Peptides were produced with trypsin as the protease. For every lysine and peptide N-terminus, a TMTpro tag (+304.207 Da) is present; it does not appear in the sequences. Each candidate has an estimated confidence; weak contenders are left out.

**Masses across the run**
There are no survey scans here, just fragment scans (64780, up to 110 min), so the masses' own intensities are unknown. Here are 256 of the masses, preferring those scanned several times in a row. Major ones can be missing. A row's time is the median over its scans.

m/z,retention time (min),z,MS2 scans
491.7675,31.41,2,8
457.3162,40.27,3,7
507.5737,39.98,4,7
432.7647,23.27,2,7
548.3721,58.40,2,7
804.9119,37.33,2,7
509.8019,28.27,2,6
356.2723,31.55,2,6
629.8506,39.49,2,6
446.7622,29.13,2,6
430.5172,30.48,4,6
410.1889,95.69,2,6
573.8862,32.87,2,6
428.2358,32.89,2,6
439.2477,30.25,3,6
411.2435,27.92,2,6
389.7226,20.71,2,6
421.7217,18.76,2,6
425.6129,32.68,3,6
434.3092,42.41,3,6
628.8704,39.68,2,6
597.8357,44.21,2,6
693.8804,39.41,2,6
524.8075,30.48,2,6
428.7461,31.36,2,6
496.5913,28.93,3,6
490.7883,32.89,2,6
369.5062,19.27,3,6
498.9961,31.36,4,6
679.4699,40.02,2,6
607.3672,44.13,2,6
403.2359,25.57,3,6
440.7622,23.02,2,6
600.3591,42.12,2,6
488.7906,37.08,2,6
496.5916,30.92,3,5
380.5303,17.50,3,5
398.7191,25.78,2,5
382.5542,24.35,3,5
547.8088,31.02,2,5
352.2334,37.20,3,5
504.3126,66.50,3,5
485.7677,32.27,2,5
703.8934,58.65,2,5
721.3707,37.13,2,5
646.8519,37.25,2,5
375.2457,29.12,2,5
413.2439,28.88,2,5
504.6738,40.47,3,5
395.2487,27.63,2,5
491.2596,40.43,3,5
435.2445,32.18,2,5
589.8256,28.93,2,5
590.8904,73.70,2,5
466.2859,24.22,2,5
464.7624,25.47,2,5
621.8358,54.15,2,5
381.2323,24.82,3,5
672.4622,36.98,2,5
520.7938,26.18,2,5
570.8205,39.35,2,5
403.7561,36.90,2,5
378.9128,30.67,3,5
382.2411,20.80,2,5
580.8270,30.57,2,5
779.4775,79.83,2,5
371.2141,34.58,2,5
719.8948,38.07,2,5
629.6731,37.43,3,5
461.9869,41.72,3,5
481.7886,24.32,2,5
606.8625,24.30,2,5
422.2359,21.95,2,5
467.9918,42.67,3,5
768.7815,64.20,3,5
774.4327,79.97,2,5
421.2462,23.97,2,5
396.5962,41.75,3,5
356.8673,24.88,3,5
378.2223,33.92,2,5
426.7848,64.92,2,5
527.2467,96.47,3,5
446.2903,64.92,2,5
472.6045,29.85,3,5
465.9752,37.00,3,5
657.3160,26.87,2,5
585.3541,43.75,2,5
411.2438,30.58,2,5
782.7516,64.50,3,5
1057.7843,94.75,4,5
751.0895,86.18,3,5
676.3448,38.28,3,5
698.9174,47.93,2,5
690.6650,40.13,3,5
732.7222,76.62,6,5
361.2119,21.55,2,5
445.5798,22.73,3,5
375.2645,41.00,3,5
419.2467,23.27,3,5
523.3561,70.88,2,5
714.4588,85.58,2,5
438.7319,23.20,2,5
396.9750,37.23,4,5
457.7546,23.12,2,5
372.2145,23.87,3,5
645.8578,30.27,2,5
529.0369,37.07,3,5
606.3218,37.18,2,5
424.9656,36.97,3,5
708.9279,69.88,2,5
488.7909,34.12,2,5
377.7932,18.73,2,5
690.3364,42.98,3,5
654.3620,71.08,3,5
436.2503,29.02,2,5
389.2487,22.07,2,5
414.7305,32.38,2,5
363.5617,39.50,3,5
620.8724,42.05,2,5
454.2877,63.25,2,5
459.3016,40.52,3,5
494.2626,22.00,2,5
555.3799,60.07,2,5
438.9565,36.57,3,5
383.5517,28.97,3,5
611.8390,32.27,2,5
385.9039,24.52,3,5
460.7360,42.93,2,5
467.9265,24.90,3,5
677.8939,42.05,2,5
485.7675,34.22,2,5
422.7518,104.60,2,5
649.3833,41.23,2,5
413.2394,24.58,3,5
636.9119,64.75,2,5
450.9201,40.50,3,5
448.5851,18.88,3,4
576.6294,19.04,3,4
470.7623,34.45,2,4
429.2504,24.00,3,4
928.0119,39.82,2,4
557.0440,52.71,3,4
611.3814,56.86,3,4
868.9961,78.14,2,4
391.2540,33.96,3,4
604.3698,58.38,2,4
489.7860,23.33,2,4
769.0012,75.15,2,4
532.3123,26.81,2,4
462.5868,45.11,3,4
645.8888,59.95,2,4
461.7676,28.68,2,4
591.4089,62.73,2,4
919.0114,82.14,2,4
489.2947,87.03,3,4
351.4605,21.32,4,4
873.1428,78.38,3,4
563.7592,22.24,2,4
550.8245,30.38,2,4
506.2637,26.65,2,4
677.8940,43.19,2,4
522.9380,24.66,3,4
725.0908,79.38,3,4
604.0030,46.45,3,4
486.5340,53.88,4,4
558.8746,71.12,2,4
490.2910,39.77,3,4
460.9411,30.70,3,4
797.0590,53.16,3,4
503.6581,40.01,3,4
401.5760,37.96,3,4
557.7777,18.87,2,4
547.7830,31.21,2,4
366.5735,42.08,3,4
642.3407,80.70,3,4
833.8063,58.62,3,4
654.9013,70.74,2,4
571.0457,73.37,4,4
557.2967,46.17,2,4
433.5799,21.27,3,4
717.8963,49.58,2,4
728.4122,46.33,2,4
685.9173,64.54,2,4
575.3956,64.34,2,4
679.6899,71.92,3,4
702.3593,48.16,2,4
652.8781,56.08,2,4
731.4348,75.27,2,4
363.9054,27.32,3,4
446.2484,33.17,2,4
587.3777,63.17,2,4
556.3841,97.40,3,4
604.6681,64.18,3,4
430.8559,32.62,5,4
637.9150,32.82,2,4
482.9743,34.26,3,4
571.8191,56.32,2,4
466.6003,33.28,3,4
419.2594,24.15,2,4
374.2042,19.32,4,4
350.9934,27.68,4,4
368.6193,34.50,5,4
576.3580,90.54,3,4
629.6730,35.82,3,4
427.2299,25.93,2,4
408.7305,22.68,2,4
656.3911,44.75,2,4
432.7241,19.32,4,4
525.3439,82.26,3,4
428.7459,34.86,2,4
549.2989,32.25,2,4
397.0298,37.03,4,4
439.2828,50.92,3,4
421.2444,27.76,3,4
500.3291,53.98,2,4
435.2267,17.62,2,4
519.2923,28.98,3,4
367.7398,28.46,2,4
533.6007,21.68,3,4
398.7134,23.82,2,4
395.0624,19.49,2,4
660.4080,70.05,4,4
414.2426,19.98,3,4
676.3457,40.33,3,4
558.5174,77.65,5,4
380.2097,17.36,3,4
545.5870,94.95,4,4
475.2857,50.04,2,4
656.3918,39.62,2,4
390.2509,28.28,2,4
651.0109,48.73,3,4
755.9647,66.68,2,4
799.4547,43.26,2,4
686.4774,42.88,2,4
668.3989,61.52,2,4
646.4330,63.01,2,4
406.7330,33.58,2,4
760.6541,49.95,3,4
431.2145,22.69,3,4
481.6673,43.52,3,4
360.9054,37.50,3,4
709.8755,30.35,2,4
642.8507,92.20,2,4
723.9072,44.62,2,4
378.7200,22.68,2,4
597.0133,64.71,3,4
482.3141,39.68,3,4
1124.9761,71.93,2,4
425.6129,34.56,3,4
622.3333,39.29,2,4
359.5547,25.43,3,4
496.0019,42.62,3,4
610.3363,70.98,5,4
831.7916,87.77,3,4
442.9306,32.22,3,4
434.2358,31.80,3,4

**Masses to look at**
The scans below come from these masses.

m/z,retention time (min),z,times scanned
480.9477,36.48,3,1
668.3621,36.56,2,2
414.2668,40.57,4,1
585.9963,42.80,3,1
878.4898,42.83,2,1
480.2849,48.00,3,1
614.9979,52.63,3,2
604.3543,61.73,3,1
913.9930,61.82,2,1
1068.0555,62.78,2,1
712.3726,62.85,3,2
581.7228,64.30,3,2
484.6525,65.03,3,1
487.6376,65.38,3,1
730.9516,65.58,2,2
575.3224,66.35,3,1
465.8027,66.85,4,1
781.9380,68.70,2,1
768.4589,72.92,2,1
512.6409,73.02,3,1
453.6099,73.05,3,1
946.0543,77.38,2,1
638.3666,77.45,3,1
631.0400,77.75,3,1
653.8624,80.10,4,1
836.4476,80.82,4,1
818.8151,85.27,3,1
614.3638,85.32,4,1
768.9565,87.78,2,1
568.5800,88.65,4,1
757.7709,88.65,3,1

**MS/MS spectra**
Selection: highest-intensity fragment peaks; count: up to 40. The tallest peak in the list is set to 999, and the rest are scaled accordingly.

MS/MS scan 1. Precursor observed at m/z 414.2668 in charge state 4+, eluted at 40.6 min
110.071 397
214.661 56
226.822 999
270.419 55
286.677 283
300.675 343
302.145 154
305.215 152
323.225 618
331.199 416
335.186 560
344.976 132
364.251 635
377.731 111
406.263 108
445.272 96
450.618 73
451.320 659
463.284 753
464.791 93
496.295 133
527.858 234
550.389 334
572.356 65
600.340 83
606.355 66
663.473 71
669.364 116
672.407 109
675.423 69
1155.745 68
Peak identities: none
Proposed peptides: no reliable match

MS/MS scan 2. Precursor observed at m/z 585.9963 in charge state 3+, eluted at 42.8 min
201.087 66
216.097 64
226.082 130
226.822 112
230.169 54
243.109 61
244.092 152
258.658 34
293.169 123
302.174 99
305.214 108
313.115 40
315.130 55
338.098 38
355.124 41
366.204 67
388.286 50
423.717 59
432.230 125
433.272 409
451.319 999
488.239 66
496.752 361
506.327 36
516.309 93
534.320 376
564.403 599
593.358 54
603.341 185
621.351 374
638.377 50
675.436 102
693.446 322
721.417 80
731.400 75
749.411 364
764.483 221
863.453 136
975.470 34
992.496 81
Peak identities:
201.09	internal EA
216.10	internal SQ
226.08	internal NE-H2O
243.11	internal QN
244.09	internal NE
305.21	whole tag
315.13	internal NEA
433.27	b1
451.32	y1
506.33	a2
516.31	b2-H2O
534.32	b2
564.40	y2
593.36	a3
603.34	b3-H2O
621.35	b3
675.44	y3-H2O
693.45	y3
721.42	a4
731.40	b4-H2O
749.41	b4
764.48	y4
863.45	b5
975.47	b6-NH3
992.50	b6
Proposed peptides:
1. QTSQNEAELK (prob. 99%)

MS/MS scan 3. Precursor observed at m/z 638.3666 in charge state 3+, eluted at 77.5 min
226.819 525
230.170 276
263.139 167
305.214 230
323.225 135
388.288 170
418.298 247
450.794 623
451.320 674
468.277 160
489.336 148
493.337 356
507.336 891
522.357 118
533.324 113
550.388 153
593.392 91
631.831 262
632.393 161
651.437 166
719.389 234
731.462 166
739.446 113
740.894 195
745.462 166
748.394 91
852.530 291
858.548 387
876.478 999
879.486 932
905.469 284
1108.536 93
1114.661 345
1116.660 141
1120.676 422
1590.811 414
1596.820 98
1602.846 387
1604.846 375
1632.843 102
Peak identities: none
Proposed peptides: no peptide assigned

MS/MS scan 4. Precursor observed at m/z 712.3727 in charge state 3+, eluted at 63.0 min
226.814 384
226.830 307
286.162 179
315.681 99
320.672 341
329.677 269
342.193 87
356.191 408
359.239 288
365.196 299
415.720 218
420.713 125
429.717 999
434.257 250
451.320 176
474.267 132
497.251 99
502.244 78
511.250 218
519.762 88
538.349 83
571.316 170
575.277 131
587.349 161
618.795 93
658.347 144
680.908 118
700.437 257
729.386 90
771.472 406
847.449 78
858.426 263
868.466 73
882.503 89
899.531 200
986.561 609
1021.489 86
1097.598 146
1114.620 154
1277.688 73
Peak identities:
286.16	b2^2
320.67	b3-H2O^2
329.68	b3^2
356.19	b4-H2O^2
359.24	y3
365.20	b4^2
420.71	b5-H2O^2
429.72	b5^2
434.26	b1
474.27	y4
502.24	b6-H2O^2
511.25	b6^2
571.32	b2
575.28	b7^2
587.35	y5
618.80	b8^2
658.35	b3
700.44	y6
729.39	b4
771.47	y7
858.43	b5
882.50	y8-NH3
899.53	y8
986.56	y9
1021.49	b6
1097.60	y10-NH3
1114.62	y10
1277.69	y11
Proposed peptides:
1. EHSAEYQSQALIDLAR (prob. 99%)

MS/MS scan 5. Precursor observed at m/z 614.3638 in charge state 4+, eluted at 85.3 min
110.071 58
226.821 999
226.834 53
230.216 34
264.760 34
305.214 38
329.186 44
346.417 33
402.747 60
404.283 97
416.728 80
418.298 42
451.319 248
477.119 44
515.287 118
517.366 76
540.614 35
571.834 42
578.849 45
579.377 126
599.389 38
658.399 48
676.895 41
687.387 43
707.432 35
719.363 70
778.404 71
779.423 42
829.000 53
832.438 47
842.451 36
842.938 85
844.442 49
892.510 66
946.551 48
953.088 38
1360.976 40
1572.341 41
Peak identities:
110.07	imm. H
305.21	whole tag
402.75	y5^2
404.28	b1
451.32	y1
515.29	b6^2
571.83	b7^2
579.38	y3
676.90	b9^2
707.43	y4
779.42	b4
892.51	b5
Proposed peptides:
1. VPDYIHLPLALNPQGAK (prob. 99%)

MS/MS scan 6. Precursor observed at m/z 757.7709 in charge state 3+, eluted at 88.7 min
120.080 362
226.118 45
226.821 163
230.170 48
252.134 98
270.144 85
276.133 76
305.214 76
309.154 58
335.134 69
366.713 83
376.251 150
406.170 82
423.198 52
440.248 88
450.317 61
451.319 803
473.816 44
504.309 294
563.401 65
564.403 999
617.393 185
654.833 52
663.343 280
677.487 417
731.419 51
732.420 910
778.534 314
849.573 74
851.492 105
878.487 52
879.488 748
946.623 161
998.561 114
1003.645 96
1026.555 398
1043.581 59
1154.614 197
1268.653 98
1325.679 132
Peak identities:
120.08	imm. F
226.12	internal GPA
252.13	internal PAT-H2O
270.14	internal PAT
276.13	internal FQ
305.21	whole tag
376.25	b1
451.32	y1
473.82	y6^2
504.31	b2
564.40	y2
617.39	b3
677.49	y3
732.42	b4
778.53	y4
849.57	y5
851.49	a5
879.49	b5
946.62	y6
998.56	a6
1003.65	y7
1026.56	b6
1154.61	b7
1268.65	b8
1325.68	b9
Proposed peptides:
1. AQLDFFQNGPATLLK (prob. 99%)

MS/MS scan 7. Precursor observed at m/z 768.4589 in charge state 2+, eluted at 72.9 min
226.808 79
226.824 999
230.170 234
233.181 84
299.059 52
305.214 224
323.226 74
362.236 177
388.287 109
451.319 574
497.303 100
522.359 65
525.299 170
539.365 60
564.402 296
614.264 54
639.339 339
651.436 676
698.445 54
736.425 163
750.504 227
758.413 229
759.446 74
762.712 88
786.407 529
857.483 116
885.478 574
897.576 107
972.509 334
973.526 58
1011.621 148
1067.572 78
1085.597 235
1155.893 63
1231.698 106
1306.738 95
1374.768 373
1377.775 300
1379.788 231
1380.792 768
Peak identities:
305.21	whole tag
362.24	b1
451.32	y1
497.30	a2
525.30	b2
564.40	y2
639.34	b3
651.44	y3
750.50	y4
758.41	a4
759.45	prec-H2O^2
786.41	b4
857.48	a5
885.48	b5
897.58	y5
972.51	b6
1011.62	y6
1067.57	b7-H2O
1085.60	b7
Proposed peptides:
1. GYNFVSLK (prob. 99%)

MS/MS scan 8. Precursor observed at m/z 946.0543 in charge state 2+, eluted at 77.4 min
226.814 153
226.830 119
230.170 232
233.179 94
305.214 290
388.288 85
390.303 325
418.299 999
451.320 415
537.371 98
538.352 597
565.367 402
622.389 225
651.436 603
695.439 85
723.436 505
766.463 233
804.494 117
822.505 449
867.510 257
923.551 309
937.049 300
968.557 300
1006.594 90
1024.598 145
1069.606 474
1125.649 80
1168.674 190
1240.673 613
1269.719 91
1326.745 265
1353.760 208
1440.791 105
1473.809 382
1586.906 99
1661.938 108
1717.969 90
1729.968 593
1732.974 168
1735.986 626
Peak identities:
305.21	whole tag
390.30	a1
418.30	b1
451.32	y1
537.37	a2
538.35	y2
565.37	b2
622.39	b3
651.44	y3
695.44	a4
723.44	b4
766.46	y4
804.49	b5-H2O
822.51	b5
867.51	y5
923.55	b6
937.05	prec-H2O^2
968.56	y6
1006.59	b7-H2O
1024.60	b7
1069.61	y7
1125.65	b8
1168.67	y8
1240.67	b9
1269.72	y9
1326.75	y10
1353.76	b10
1440.79	b11
1473.81	y11
Proposed peptides:
1. LFGTVTTTDISK (prob. 99%)

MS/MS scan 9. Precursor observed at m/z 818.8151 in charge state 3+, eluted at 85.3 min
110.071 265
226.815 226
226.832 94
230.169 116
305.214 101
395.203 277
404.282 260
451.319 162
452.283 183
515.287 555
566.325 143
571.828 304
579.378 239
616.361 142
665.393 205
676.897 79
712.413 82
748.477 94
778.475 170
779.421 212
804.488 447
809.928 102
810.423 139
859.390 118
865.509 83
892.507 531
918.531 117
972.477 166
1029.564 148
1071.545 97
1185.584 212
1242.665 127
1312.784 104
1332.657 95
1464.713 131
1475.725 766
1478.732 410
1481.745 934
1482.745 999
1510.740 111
The same neutral mass as scan 5, at another charge and at about the same time. Shared peaks include scan 5's b1, b4, b5, b6^2, b7^2, b9^2, y1 and y3.
Peak identities:
110.07	imm. H
305.21	whole tag
404.28	b1
451.32	y1
515.29	b6^2
571.83	b7^2
579.38	y3
616.36	b3
676.90	b9^2
712.41	b10^2
779.42	b4
804.49	y5
892.51	b5
918.53	y6
1029.56	b6
1312.78	y10
Proposed peptides:
1. VPDYIHLPLALNPQGAK (prob. 99%)
Another precursor seems to contribute: FNVLSTFEYGR/2 at m/z 818.94, with y3 395.20, b2 566.33, b3 665.39, b4 778.48, y7 859.39, b5 865.51, y8 972.48, y9 1071.55, y10 1185.58, b8 1242.67

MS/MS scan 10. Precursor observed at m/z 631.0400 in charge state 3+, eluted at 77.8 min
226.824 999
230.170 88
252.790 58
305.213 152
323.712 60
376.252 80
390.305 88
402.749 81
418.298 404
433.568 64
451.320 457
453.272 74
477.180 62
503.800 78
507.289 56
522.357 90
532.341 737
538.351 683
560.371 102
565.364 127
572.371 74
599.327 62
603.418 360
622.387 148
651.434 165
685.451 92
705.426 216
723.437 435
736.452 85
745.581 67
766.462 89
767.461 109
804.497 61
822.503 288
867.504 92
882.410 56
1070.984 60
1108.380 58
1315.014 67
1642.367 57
The same neutral mass as scan 8, at another charge and at about the same time. Shared peaks include that scan's b3, b4, b5, y1, y2, y3, y4 and y5.
Peak identities:
305.21	whole tag
390.31	a1
418.30	b1
451.32	y1
538.35	y2
565.36	b2
622.39	b3
651.43	y3
705.43	b4-H2O
723.44	b4
766.46	y4
804.50	b5-H2O
822.50	b5
867.50	y5
Proposed peptides:
1. LFGTVTTTDISK (prob. 99%)

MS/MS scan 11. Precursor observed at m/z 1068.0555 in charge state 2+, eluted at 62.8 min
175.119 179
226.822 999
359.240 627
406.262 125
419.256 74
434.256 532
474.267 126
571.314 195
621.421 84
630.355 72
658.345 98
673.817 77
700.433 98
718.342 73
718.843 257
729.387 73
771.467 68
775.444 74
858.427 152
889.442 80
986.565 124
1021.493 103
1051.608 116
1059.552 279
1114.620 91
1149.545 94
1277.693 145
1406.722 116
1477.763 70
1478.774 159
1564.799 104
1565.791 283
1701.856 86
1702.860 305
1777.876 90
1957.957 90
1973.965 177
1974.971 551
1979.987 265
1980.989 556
The same neutral mass as scan 4, in a different charge state and at about the same time. Shared peaks include scan 4's b6, y3, y4, y6, y7, y9, y10 and y11.
Peak identities:
175.12	y1
359.24	y3
406.26	a1
434.26	b1
474.27	y4
571.31	b2
630.36	a3
658.35	b3
673.82	b9-H2O^2
700.43	y6
718.34	b10^2
729.39	b4
771.47	y7
858.43	b5
986.57	y9
1021.49	b6
1059.55	prec-NH3^2
1114.62	y10
1149.55	b7
1277.69	y11
1406.72	y12
1477.76	y13
1564.80	y14
1701.86	y15
Proposed peptides:
1. EHSAEYQSQALIDLAR (prob. 99%)

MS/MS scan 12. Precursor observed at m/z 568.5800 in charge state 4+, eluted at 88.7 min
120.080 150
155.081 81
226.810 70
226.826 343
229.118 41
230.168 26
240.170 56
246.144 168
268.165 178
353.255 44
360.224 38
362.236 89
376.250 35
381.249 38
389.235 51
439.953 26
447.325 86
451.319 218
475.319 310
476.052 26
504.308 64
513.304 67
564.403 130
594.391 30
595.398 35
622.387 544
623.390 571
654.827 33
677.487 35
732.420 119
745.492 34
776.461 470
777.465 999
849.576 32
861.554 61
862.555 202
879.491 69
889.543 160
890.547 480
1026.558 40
The same neutral mass as scan 6, in a different charge state and at about the same time. Shared peaks include scan 6's b2, b4, b5, b6, y1, y2, y3 and y5.
Peak identities:
120.08	imm. F
376.25	b1
451.32	y1
504.31	b2
564.40	y2
677.49	y3
732.42	b4
849.58	y5
879.49	b5
1026.56	b6
Proposed peptides:
1. AQLDFFQNGPATLLK (prob. 99%)

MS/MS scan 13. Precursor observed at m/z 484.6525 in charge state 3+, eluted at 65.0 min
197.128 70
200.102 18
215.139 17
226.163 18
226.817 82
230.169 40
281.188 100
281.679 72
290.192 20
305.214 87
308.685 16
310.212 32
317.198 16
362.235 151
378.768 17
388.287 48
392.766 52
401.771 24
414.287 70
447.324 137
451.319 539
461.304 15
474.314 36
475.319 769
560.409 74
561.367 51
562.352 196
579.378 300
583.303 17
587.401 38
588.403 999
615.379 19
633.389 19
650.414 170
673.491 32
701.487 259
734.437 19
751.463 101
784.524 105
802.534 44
Peak identities:
197.13	internal LT-H2O
200.10	internal AQ
215.14	internal LT
226.16	y1^2
281.68	y2-NH3^2
290.19	y2^2
305.21	whole tag
317.20	y3-NH3^2
362.24	b1
447.32	a2
451.32	y1
475.32	b2
560.41	a3
561.37	y2-H2O
562.35	y2-NH3
579.38	y2
588.40	b3
633.39	y3-NH3
650.41	y3
673.49	a4
701.49	b4
734.44	y4-NH3
751.46	y4
784.52	b5-H2O
802.53	b5
Proposed peptides:
1. GIILTAQK (prob. 99%)

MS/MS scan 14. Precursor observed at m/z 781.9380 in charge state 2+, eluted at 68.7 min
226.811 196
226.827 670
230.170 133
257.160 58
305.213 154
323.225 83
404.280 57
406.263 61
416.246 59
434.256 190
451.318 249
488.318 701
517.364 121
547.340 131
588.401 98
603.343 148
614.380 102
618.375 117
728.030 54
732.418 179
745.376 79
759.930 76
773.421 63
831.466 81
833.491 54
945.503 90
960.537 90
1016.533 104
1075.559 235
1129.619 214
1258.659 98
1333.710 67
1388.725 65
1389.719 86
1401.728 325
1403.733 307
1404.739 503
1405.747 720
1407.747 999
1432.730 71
Peak identities:
257.16	y2-NH3
305.21	whole tag
406.26	a1
434.26	b1
488.32	y4
547.34	b2
603.34	y5
618.38	b3
732.42	b4
773.42	prec-NH3^2
831.47	y7
945.50	y8
960.54	b6
1016.53	y9
1075.56	b7
1129.62	y10
Proposed peptides:
1. ELANVQ[Deamidated]DLTVR (prob. 98%)

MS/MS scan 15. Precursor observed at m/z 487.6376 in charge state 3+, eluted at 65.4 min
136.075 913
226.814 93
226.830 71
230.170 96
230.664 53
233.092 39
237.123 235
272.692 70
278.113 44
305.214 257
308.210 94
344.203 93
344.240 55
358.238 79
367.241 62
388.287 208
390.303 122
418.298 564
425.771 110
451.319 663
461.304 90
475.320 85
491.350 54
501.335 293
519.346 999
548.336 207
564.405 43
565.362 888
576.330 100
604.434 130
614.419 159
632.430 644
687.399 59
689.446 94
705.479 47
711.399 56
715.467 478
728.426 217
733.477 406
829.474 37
Peak identities:
136.08	imm. Y
278.11	internal YN
305.21	whole tag
390.30	a1
418.30	b1
451.32	y1
491.35	a2
501.34	b2-H2O
519.35	b2
548.34	y2-NH3
565.36	y2
604.43	a3
614.42	b3-H2O
632.43	b3
705.48	a4
711.40	y3-NH3
715.47	b4-H2O
728.43	y3
733.48	b4
829.47	y4
Proposed peptides:
1. LTLTYNK (prob. 99%)

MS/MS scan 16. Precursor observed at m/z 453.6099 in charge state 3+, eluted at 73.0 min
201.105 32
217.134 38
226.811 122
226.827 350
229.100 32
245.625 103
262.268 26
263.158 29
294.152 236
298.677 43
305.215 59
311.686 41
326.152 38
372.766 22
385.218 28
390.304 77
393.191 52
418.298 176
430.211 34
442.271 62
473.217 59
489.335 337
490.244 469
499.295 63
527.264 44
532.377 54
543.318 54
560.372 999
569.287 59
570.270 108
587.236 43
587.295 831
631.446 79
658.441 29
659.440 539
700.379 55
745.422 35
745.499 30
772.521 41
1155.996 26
Peak identities:
201.11	internal PM-CO
229.10	internal PM
245.63	y4^2
294.15	y5^2
305.22	whole tag
326.15	internal PPM
390.30	a1
393.19	y3
418.30	b1
473.22	y4-NH3
489.34	b2
490.24	y4
532.38	a3
560.37	b3
569.29	y5-H2O
570.27	y5-NH3
587.30	y5
631.45	a4
659.44	b4
700.38	y6
772.52	b5
Proposed peptides:
1. IAAVIPPMSR (prob. 99%)

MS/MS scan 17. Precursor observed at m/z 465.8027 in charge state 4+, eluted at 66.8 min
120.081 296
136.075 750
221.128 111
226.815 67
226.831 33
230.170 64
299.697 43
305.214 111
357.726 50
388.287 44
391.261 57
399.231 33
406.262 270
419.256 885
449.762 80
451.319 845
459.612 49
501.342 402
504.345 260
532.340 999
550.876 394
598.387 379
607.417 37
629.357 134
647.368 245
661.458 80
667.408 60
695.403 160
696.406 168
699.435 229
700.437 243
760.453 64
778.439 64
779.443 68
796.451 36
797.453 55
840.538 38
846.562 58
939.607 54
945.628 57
Peak identities:
305.21	whole tag
406.26	b1
451.32	y1
501.34	y6^2
532.34	a3
550.88	y7^2
607.42	y8^2
629.36	b4-H2O
647.37	b4
661.46	y3
760.45	b5
Proposed peptides:
1. TPGSIVAIRPIK (prob. 99%)

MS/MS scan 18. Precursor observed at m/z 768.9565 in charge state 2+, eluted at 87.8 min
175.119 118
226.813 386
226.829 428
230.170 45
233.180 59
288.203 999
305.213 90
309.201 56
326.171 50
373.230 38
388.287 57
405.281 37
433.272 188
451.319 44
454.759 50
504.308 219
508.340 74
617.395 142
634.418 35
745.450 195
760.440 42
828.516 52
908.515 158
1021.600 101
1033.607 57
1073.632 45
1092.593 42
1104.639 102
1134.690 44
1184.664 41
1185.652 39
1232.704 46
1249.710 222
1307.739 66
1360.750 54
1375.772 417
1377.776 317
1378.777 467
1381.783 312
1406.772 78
Peak identities:
175.12	y1
288.20	y2
305.21	whole tag
405.28	a1
433.27	b1
504.31	b2
617.40	b3
745.45	b4
760.44	prec-NH3^2
908.52	b5
1021.60	b6
1033.61	y8
1104.64	y9
1134.69	b7
1249.71	b8
Proposed peptides:
1. QAIQYLLDLR (prob. 99%)

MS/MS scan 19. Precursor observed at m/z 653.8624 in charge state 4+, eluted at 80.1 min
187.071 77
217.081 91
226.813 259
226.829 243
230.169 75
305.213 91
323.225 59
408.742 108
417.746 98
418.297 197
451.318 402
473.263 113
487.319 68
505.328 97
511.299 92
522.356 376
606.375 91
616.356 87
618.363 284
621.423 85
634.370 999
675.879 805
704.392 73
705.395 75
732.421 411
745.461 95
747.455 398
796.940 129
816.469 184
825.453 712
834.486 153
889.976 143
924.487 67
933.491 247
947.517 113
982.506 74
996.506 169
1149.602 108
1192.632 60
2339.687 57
Peak identities:
187.07	internal EG
217.08	internal SE
305.21	whole tag
418.30	b1
451.32	y1
487.32	b2-H2O
505.33	b2
511.30	y6^2
522.36	y2
606.38	a3
616.36	b3-H2O
618.36	y8^2
621.42	y3
634.37	b3
675.88	y9^2
732.42	y10^2
747.46	b4
796.94	y11^2
816.47	b5-H2O
825.45	y12^2
834.49	b5
889.98	y13^2
924.49	y14-H2O^2
933.49	y14^2
996.51	b15^2
1149.60	b8
Proposed peptides:
1. ISELSEGQ[Deamidated]IDTLRDEVAK (prob. 99%)

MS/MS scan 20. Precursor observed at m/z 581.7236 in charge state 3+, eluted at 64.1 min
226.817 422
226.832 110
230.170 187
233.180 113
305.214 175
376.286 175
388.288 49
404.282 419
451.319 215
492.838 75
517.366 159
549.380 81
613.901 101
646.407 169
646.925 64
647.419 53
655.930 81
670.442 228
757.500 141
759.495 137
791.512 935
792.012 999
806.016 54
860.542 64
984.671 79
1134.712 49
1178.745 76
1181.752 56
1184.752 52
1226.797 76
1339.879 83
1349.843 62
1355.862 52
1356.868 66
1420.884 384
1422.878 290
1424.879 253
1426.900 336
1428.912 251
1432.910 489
Peak identities:
305.21	whole tag
376.29	a1
404.28	b1
451.32	y1
492.84	y3^2
517.37	b2
549.38	y4^2
613.90	y5^2
646.41	b3
646.93	b6^2
670.44	y6^2
759.50	b4
860.54	b5
984.67	y3
1226.80	y5
1339.88	y6
Proposed peptides:
1. VIELTKK (prob. 99%)

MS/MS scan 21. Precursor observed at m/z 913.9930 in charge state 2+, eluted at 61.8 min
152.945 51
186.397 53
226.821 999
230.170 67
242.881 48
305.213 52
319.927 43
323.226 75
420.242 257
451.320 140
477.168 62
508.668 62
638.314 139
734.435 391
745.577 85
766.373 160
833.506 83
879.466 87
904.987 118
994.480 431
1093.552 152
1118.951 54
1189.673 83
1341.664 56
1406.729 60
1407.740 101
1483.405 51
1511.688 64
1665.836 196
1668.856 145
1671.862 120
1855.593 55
Peak identities:
305.21	whole tag
420.24	b1
451.32	y1
638.31	b3
734.44	y4
766.37	b5
833.51	y5
879.47	b6
904.99	prec-H2O^2
994.48	b7
1093.55	b8
1189.67	y9
1407.74	y11
Proposed peptides:
1. DSMGAIDVPADK (prob. 99%)

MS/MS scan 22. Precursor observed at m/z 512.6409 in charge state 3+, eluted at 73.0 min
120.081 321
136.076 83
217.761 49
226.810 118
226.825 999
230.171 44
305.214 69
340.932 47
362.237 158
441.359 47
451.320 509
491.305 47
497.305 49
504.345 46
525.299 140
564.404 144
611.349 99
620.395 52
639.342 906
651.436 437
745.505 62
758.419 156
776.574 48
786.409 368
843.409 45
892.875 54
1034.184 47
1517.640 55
The same neutral mass as scan 7, in a different charge state and at about the same time. The peaks in common include that scan's b1, b2, b3, b4, y1, y2 and y3.
Peak identities:
120.08	imm. F
136.08	imm. Y
305.21	whole tag
362.24	b1
451.32	y1
497.31	a2
525.30	b2
564.40	y2
611.35	a3
639.34	b3
651.44	y3
758.42	a4
786.41	b4
Proposed peptides:
1. GYNFVSLK (prob. 99%)

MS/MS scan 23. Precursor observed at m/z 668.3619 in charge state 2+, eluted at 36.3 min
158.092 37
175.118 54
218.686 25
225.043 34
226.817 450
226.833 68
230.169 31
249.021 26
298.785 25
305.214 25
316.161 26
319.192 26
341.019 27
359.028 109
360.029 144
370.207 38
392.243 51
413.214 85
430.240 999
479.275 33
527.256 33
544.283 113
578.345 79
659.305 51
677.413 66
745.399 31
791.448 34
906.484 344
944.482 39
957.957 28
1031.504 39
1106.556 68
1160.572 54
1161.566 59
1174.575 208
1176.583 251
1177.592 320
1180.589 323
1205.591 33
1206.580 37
Peak identities:
158.09	y1-NH3
175.12	y1
305.21	whole tag
316.16	y3-NH3
392.24	b1
413.21	y4-NH3
430.24	y4
479.28	b2
527.26	y5-H2O
578.35	b3
659.31	y6
677.41	b4
791.45	b5
906.48	b6
944.48	y9
Proposed peptides:
1. SSVVNN[Deamidated]PTGR (prob. 60%)
2. SSVVN[Deamidated]NPTGR (prob. 35%)

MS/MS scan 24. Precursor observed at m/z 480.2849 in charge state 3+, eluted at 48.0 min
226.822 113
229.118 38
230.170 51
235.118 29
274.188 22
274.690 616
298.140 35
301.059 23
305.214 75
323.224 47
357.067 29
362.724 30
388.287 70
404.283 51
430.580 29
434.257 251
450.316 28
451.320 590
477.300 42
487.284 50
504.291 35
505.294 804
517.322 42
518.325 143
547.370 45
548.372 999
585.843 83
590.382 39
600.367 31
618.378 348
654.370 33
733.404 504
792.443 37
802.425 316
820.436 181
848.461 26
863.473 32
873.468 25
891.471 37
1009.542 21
Peak identities:
229.12	internal LD
274.69	y2^2
305.21	whole tag
434.26	b1
451.32	y1
477.30	a2
487.28	b2-H2O
505.29	b2
548.37	y2
590.38	a3
600.37	b3-H2O
618.38	b3
733.40	b4
792.44	a5
802.43	b5-H2O
820.44	b5
863.47	a6
873.47	b6-H2O
891.47	b6
Proposed peptides:
1. EALDSAPK (prob. 99%)

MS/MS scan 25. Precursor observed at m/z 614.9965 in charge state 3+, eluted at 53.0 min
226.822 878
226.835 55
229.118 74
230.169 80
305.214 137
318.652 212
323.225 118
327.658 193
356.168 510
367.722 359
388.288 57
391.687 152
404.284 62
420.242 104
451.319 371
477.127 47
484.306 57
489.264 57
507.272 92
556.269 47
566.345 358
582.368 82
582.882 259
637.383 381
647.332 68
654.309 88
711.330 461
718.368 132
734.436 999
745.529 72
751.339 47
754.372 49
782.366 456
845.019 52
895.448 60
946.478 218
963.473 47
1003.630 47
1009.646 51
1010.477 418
Compared with scan 21, this peptide measures about 16.00 Da heavier. Recurring here: scan 21's b1, y1 and y4. Moved by the same mass: scan 21's b3 to 654.31, b5 to 782.37, b6 to 895.45, b7 to 1010.48.
Peak identities:
229.12	internal ID
305.21	whole tag
367.72	y4^2
420.24	b1
451.32	y1
489.26	b2-H2O
507.27	b2
566.35	y2
637.38	y3
647.33	b4-CH4SO
654.31	b3
711.33	b4
718.37	b5-CH4SO
734.44	y4
754.37	a5
782.37	b5
895.45	b6
946.48	b7-CH4SO
1010.48	b7
Proposed peptides:
1. DSM[Oxidation]GAIDVPADK (prob. 99%)

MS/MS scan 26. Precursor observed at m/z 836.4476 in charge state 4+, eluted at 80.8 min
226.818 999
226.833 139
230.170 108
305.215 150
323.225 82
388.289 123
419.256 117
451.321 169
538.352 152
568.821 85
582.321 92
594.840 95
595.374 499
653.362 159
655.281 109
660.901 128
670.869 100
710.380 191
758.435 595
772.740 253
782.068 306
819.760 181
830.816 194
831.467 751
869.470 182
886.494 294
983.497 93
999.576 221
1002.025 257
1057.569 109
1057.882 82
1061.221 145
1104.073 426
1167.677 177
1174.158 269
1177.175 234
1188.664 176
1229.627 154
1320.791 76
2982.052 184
Peak identities:
305.22	whole tag
419.26	b1
451.32	y1
538.35	y2
568.82	y7^2
582.32	b2
595.37	y3
653.36	b3
670.87	y9^2
710.38	b4
758.44	y4
782.07	b15^3
819.76	b16^3
831.47	b9^2
869.47	y5-NH3
886.49	y5
983.50	b6
999.58	y6
1002.03	b12^2
1057.57	y13^2
1104.07	b14^2
1229.63	b8
Proposed peptides:
1. NYAGWSFVKPEDFGHLQYGSK (prob. 99%)

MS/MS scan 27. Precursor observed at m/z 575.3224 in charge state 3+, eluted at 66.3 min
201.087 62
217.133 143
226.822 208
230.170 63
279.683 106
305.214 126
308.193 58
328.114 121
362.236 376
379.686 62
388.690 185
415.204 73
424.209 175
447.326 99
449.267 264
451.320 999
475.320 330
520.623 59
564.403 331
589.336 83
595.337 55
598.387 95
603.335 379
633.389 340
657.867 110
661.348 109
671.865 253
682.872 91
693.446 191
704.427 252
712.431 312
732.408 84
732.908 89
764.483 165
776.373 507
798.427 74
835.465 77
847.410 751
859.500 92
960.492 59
Peak identities:
201.09	internal AE
305.21	whole tag
328.11	internal PDD
362.24	b1
449.27	b2
451.32	y1
564.40	y2
661.35	b4
693.45	y3
764.48	y4
776.37	b5
847.41	b6
960.49	b7
Proposed peptides:
1. GSPDDALAEIK (prob. 90%)

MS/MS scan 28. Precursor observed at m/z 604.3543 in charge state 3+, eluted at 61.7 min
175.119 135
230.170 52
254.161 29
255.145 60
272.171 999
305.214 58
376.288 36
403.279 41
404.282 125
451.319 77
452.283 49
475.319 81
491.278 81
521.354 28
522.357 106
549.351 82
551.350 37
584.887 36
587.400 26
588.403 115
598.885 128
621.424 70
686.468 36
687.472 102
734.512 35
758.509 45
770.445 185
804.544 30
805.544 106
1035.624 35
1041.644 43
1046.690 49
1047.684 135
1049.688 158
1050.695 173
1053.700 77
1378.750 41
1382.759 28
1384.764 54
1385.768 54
Peak identities:
175.12	y1
254.16	y2-H2O
255.15	y2-NH3
272.17	y2
305.21	whole tag
452.28	b1
549.35	b4^2
551.35	b2
598.89	b5^2
770.45	b8^2
Proposed peptides:
1. FVNKVPMDPR (prob. 99%)

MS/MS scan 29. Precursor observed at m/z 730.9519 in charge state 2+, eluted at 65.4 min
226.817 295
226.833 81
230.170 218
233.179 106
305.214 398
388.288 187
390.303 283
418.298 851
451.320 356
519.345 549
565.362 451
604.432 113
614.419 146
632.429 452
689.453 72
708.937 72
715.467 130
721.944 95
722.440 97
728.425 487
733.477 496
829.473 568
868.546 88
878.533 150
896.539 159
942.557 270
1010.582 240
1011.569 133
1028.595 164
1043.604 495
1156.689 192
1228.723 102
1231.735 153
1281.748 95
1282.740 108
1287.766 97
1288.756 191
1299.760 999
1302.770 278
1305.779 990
The same neutral mass as scan 15, at another charge and at about the same time. Recurring here: scan 15's b1, b2, b3, b4, y1, y2, y3 and y4.
Peak identities:
305.21	whole tag
390.30	a1
418.30	b1
451.32	y1
519.35	b2
565.36	y2
604.43	a3
614.42	b3-H2O
632.43	b3
715.47	b4-H2O
721.94	prec-H2O^2
722.44	prec-NH3^2
728.43	y3
733.48	b4
829.47	y4
868.55	a5
878.53	b5-H2O
896.54	b5
942.56	y5
1010.58	b6
1043.60	y6
Proposed peptides:
1. LTLTYNK (prob. 99%)

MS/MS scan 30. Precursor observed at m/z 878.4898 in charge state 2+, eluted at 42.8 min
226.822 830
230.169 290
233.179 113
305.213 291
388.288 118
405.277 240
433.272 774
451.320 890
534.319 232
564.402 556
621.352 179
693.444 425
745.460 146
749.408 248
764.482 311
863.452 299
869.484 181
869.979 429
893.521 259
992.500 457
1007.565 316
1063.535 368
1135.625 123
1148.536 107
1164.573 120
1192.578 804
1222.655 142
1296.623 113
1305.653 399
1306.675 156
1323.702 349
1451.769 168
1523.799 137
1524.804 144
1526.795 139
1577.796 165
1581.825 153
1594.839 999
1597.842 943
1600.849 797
The same neutral mass as scan 2, in a different charge state and at about the same time. Shared peaks include that scan's b3, b4, b5, b6, y1, y2, y3 and y4.
Peak identities:
305.21	whole tag
405.28	a1
433.27	b1
451.32	y1
534.32	b2
564.40	y2
621.35	b3
693.44	y3
749.41	b4
764.48	y4
863.45	b5
869.48	prec-H2O^2
869.98	prec-NH3^2
893.52	y5
992.50	b6
1007.57	y6
1063.54	b7
1135.63	y7
1164.57	a8
1192.58	b8
1222.66	y8
1305.65	b9
1306.68	y9-NH3
1323.70	y9
Proposed peptides:
1. QTSQNEAELK (prob. 99%)

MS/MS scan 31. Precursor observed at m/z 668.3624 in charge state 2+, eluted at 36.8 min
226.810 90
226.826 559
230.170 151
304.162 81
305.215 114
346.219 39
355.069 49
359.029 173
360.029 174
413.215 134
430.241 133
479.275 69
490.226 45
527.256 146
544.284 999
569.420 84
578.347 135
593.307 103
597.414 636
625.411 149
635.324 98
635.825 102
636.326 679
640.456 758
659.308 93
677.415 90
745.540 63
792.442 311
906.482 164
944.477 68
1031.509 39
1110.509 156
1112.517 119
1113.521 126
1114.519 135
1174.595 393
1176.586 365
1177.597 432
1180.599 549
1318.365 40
Peak identities:
305.22	whole tag
413.22	y4-NH3
430.24	y4
479.28	b2
527.26	y5-NH3
544.28	y5
578.35	b3
659.31	y6
677.42	b4
792.44	b5
906.48	b6
944.48	y9
Proposed peptides:
1. SSVVN[Deamidated]NPTGR (prob. 99%)

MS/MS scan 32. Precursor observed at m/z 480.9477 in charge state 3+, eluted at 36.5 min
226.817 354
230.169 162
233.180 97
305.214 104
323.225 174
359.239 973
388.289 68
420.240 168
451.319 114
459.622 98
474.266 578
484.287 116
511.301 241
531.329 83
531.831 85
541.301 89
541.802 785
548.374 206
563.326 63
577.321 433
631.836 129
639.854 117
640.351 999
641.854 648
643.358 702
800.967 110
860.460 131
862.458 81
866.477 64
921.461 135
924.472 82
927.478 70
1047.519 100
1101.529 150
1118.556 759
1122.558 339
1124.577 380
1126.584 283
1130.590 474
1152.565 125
Peak identities:
305.21	whole tag
359.24	y3
420.24	b1
474.27	y4
484.29	b3^2
511.30	y6^2
541.80	b4^2
577.32	b5^2
Proposed peptides:
1. DKDDAIR (prob. 90%)

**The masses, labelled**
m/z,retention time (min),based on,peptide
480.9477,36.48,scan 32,DKDDAIR
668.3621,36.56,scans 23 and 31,SSVVN[Deamidated]NPTGR
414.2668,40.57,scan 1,unknown
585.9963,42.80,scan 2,QTSQNEAELK
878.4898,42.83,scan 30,QTSQNEAELK
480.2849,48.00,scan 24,EALDSAPK
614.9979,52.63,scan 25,DSM[Oxidation]GAIDVPADK
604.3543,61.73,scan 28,FVNKVPMDPR
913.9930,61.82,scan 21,DSMGAIDVPADK
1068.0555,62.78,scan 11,EHSAEYQSQALIDLAR
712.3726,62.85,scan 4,EHSAEYQSQALIDLAR
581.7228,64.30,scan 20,VIELTKK
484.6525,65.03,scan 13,GIILTAQK
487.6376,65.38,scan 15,LTLTYNK
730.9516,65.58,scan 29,LTLTYNK
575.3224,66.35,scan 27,GSPDDALAEIK
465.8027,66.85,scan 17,TPGSIVAIRPIK
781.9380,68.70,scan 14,ELANVQ[Deamidated]DLTVR
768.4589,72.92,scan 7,GYNFVSLK
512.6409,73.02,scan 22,GYNFVSLK
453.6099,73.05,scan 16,IAAVIPPMSR
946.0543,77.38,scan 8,LFGTVTTTDISK
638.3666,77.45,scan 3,unknown
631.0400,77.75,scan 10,LFGTVTTTDISK
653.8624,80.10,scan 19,ISELSEGQ[Deamidated]IDTLRDEVAK
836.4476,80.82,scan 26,NYAGWSFVKPEDFGHLQYGSK
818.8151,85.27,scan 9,VPDYIHLPLALNPQGAK
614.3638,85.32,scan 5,VPDYIHLPLALNPQGAK
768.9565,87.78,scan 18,QAIQYLLDLR
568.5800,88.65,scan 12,AQLDFFQNGPATLLK
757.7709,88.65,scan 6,AQLDFFQNGPATLLK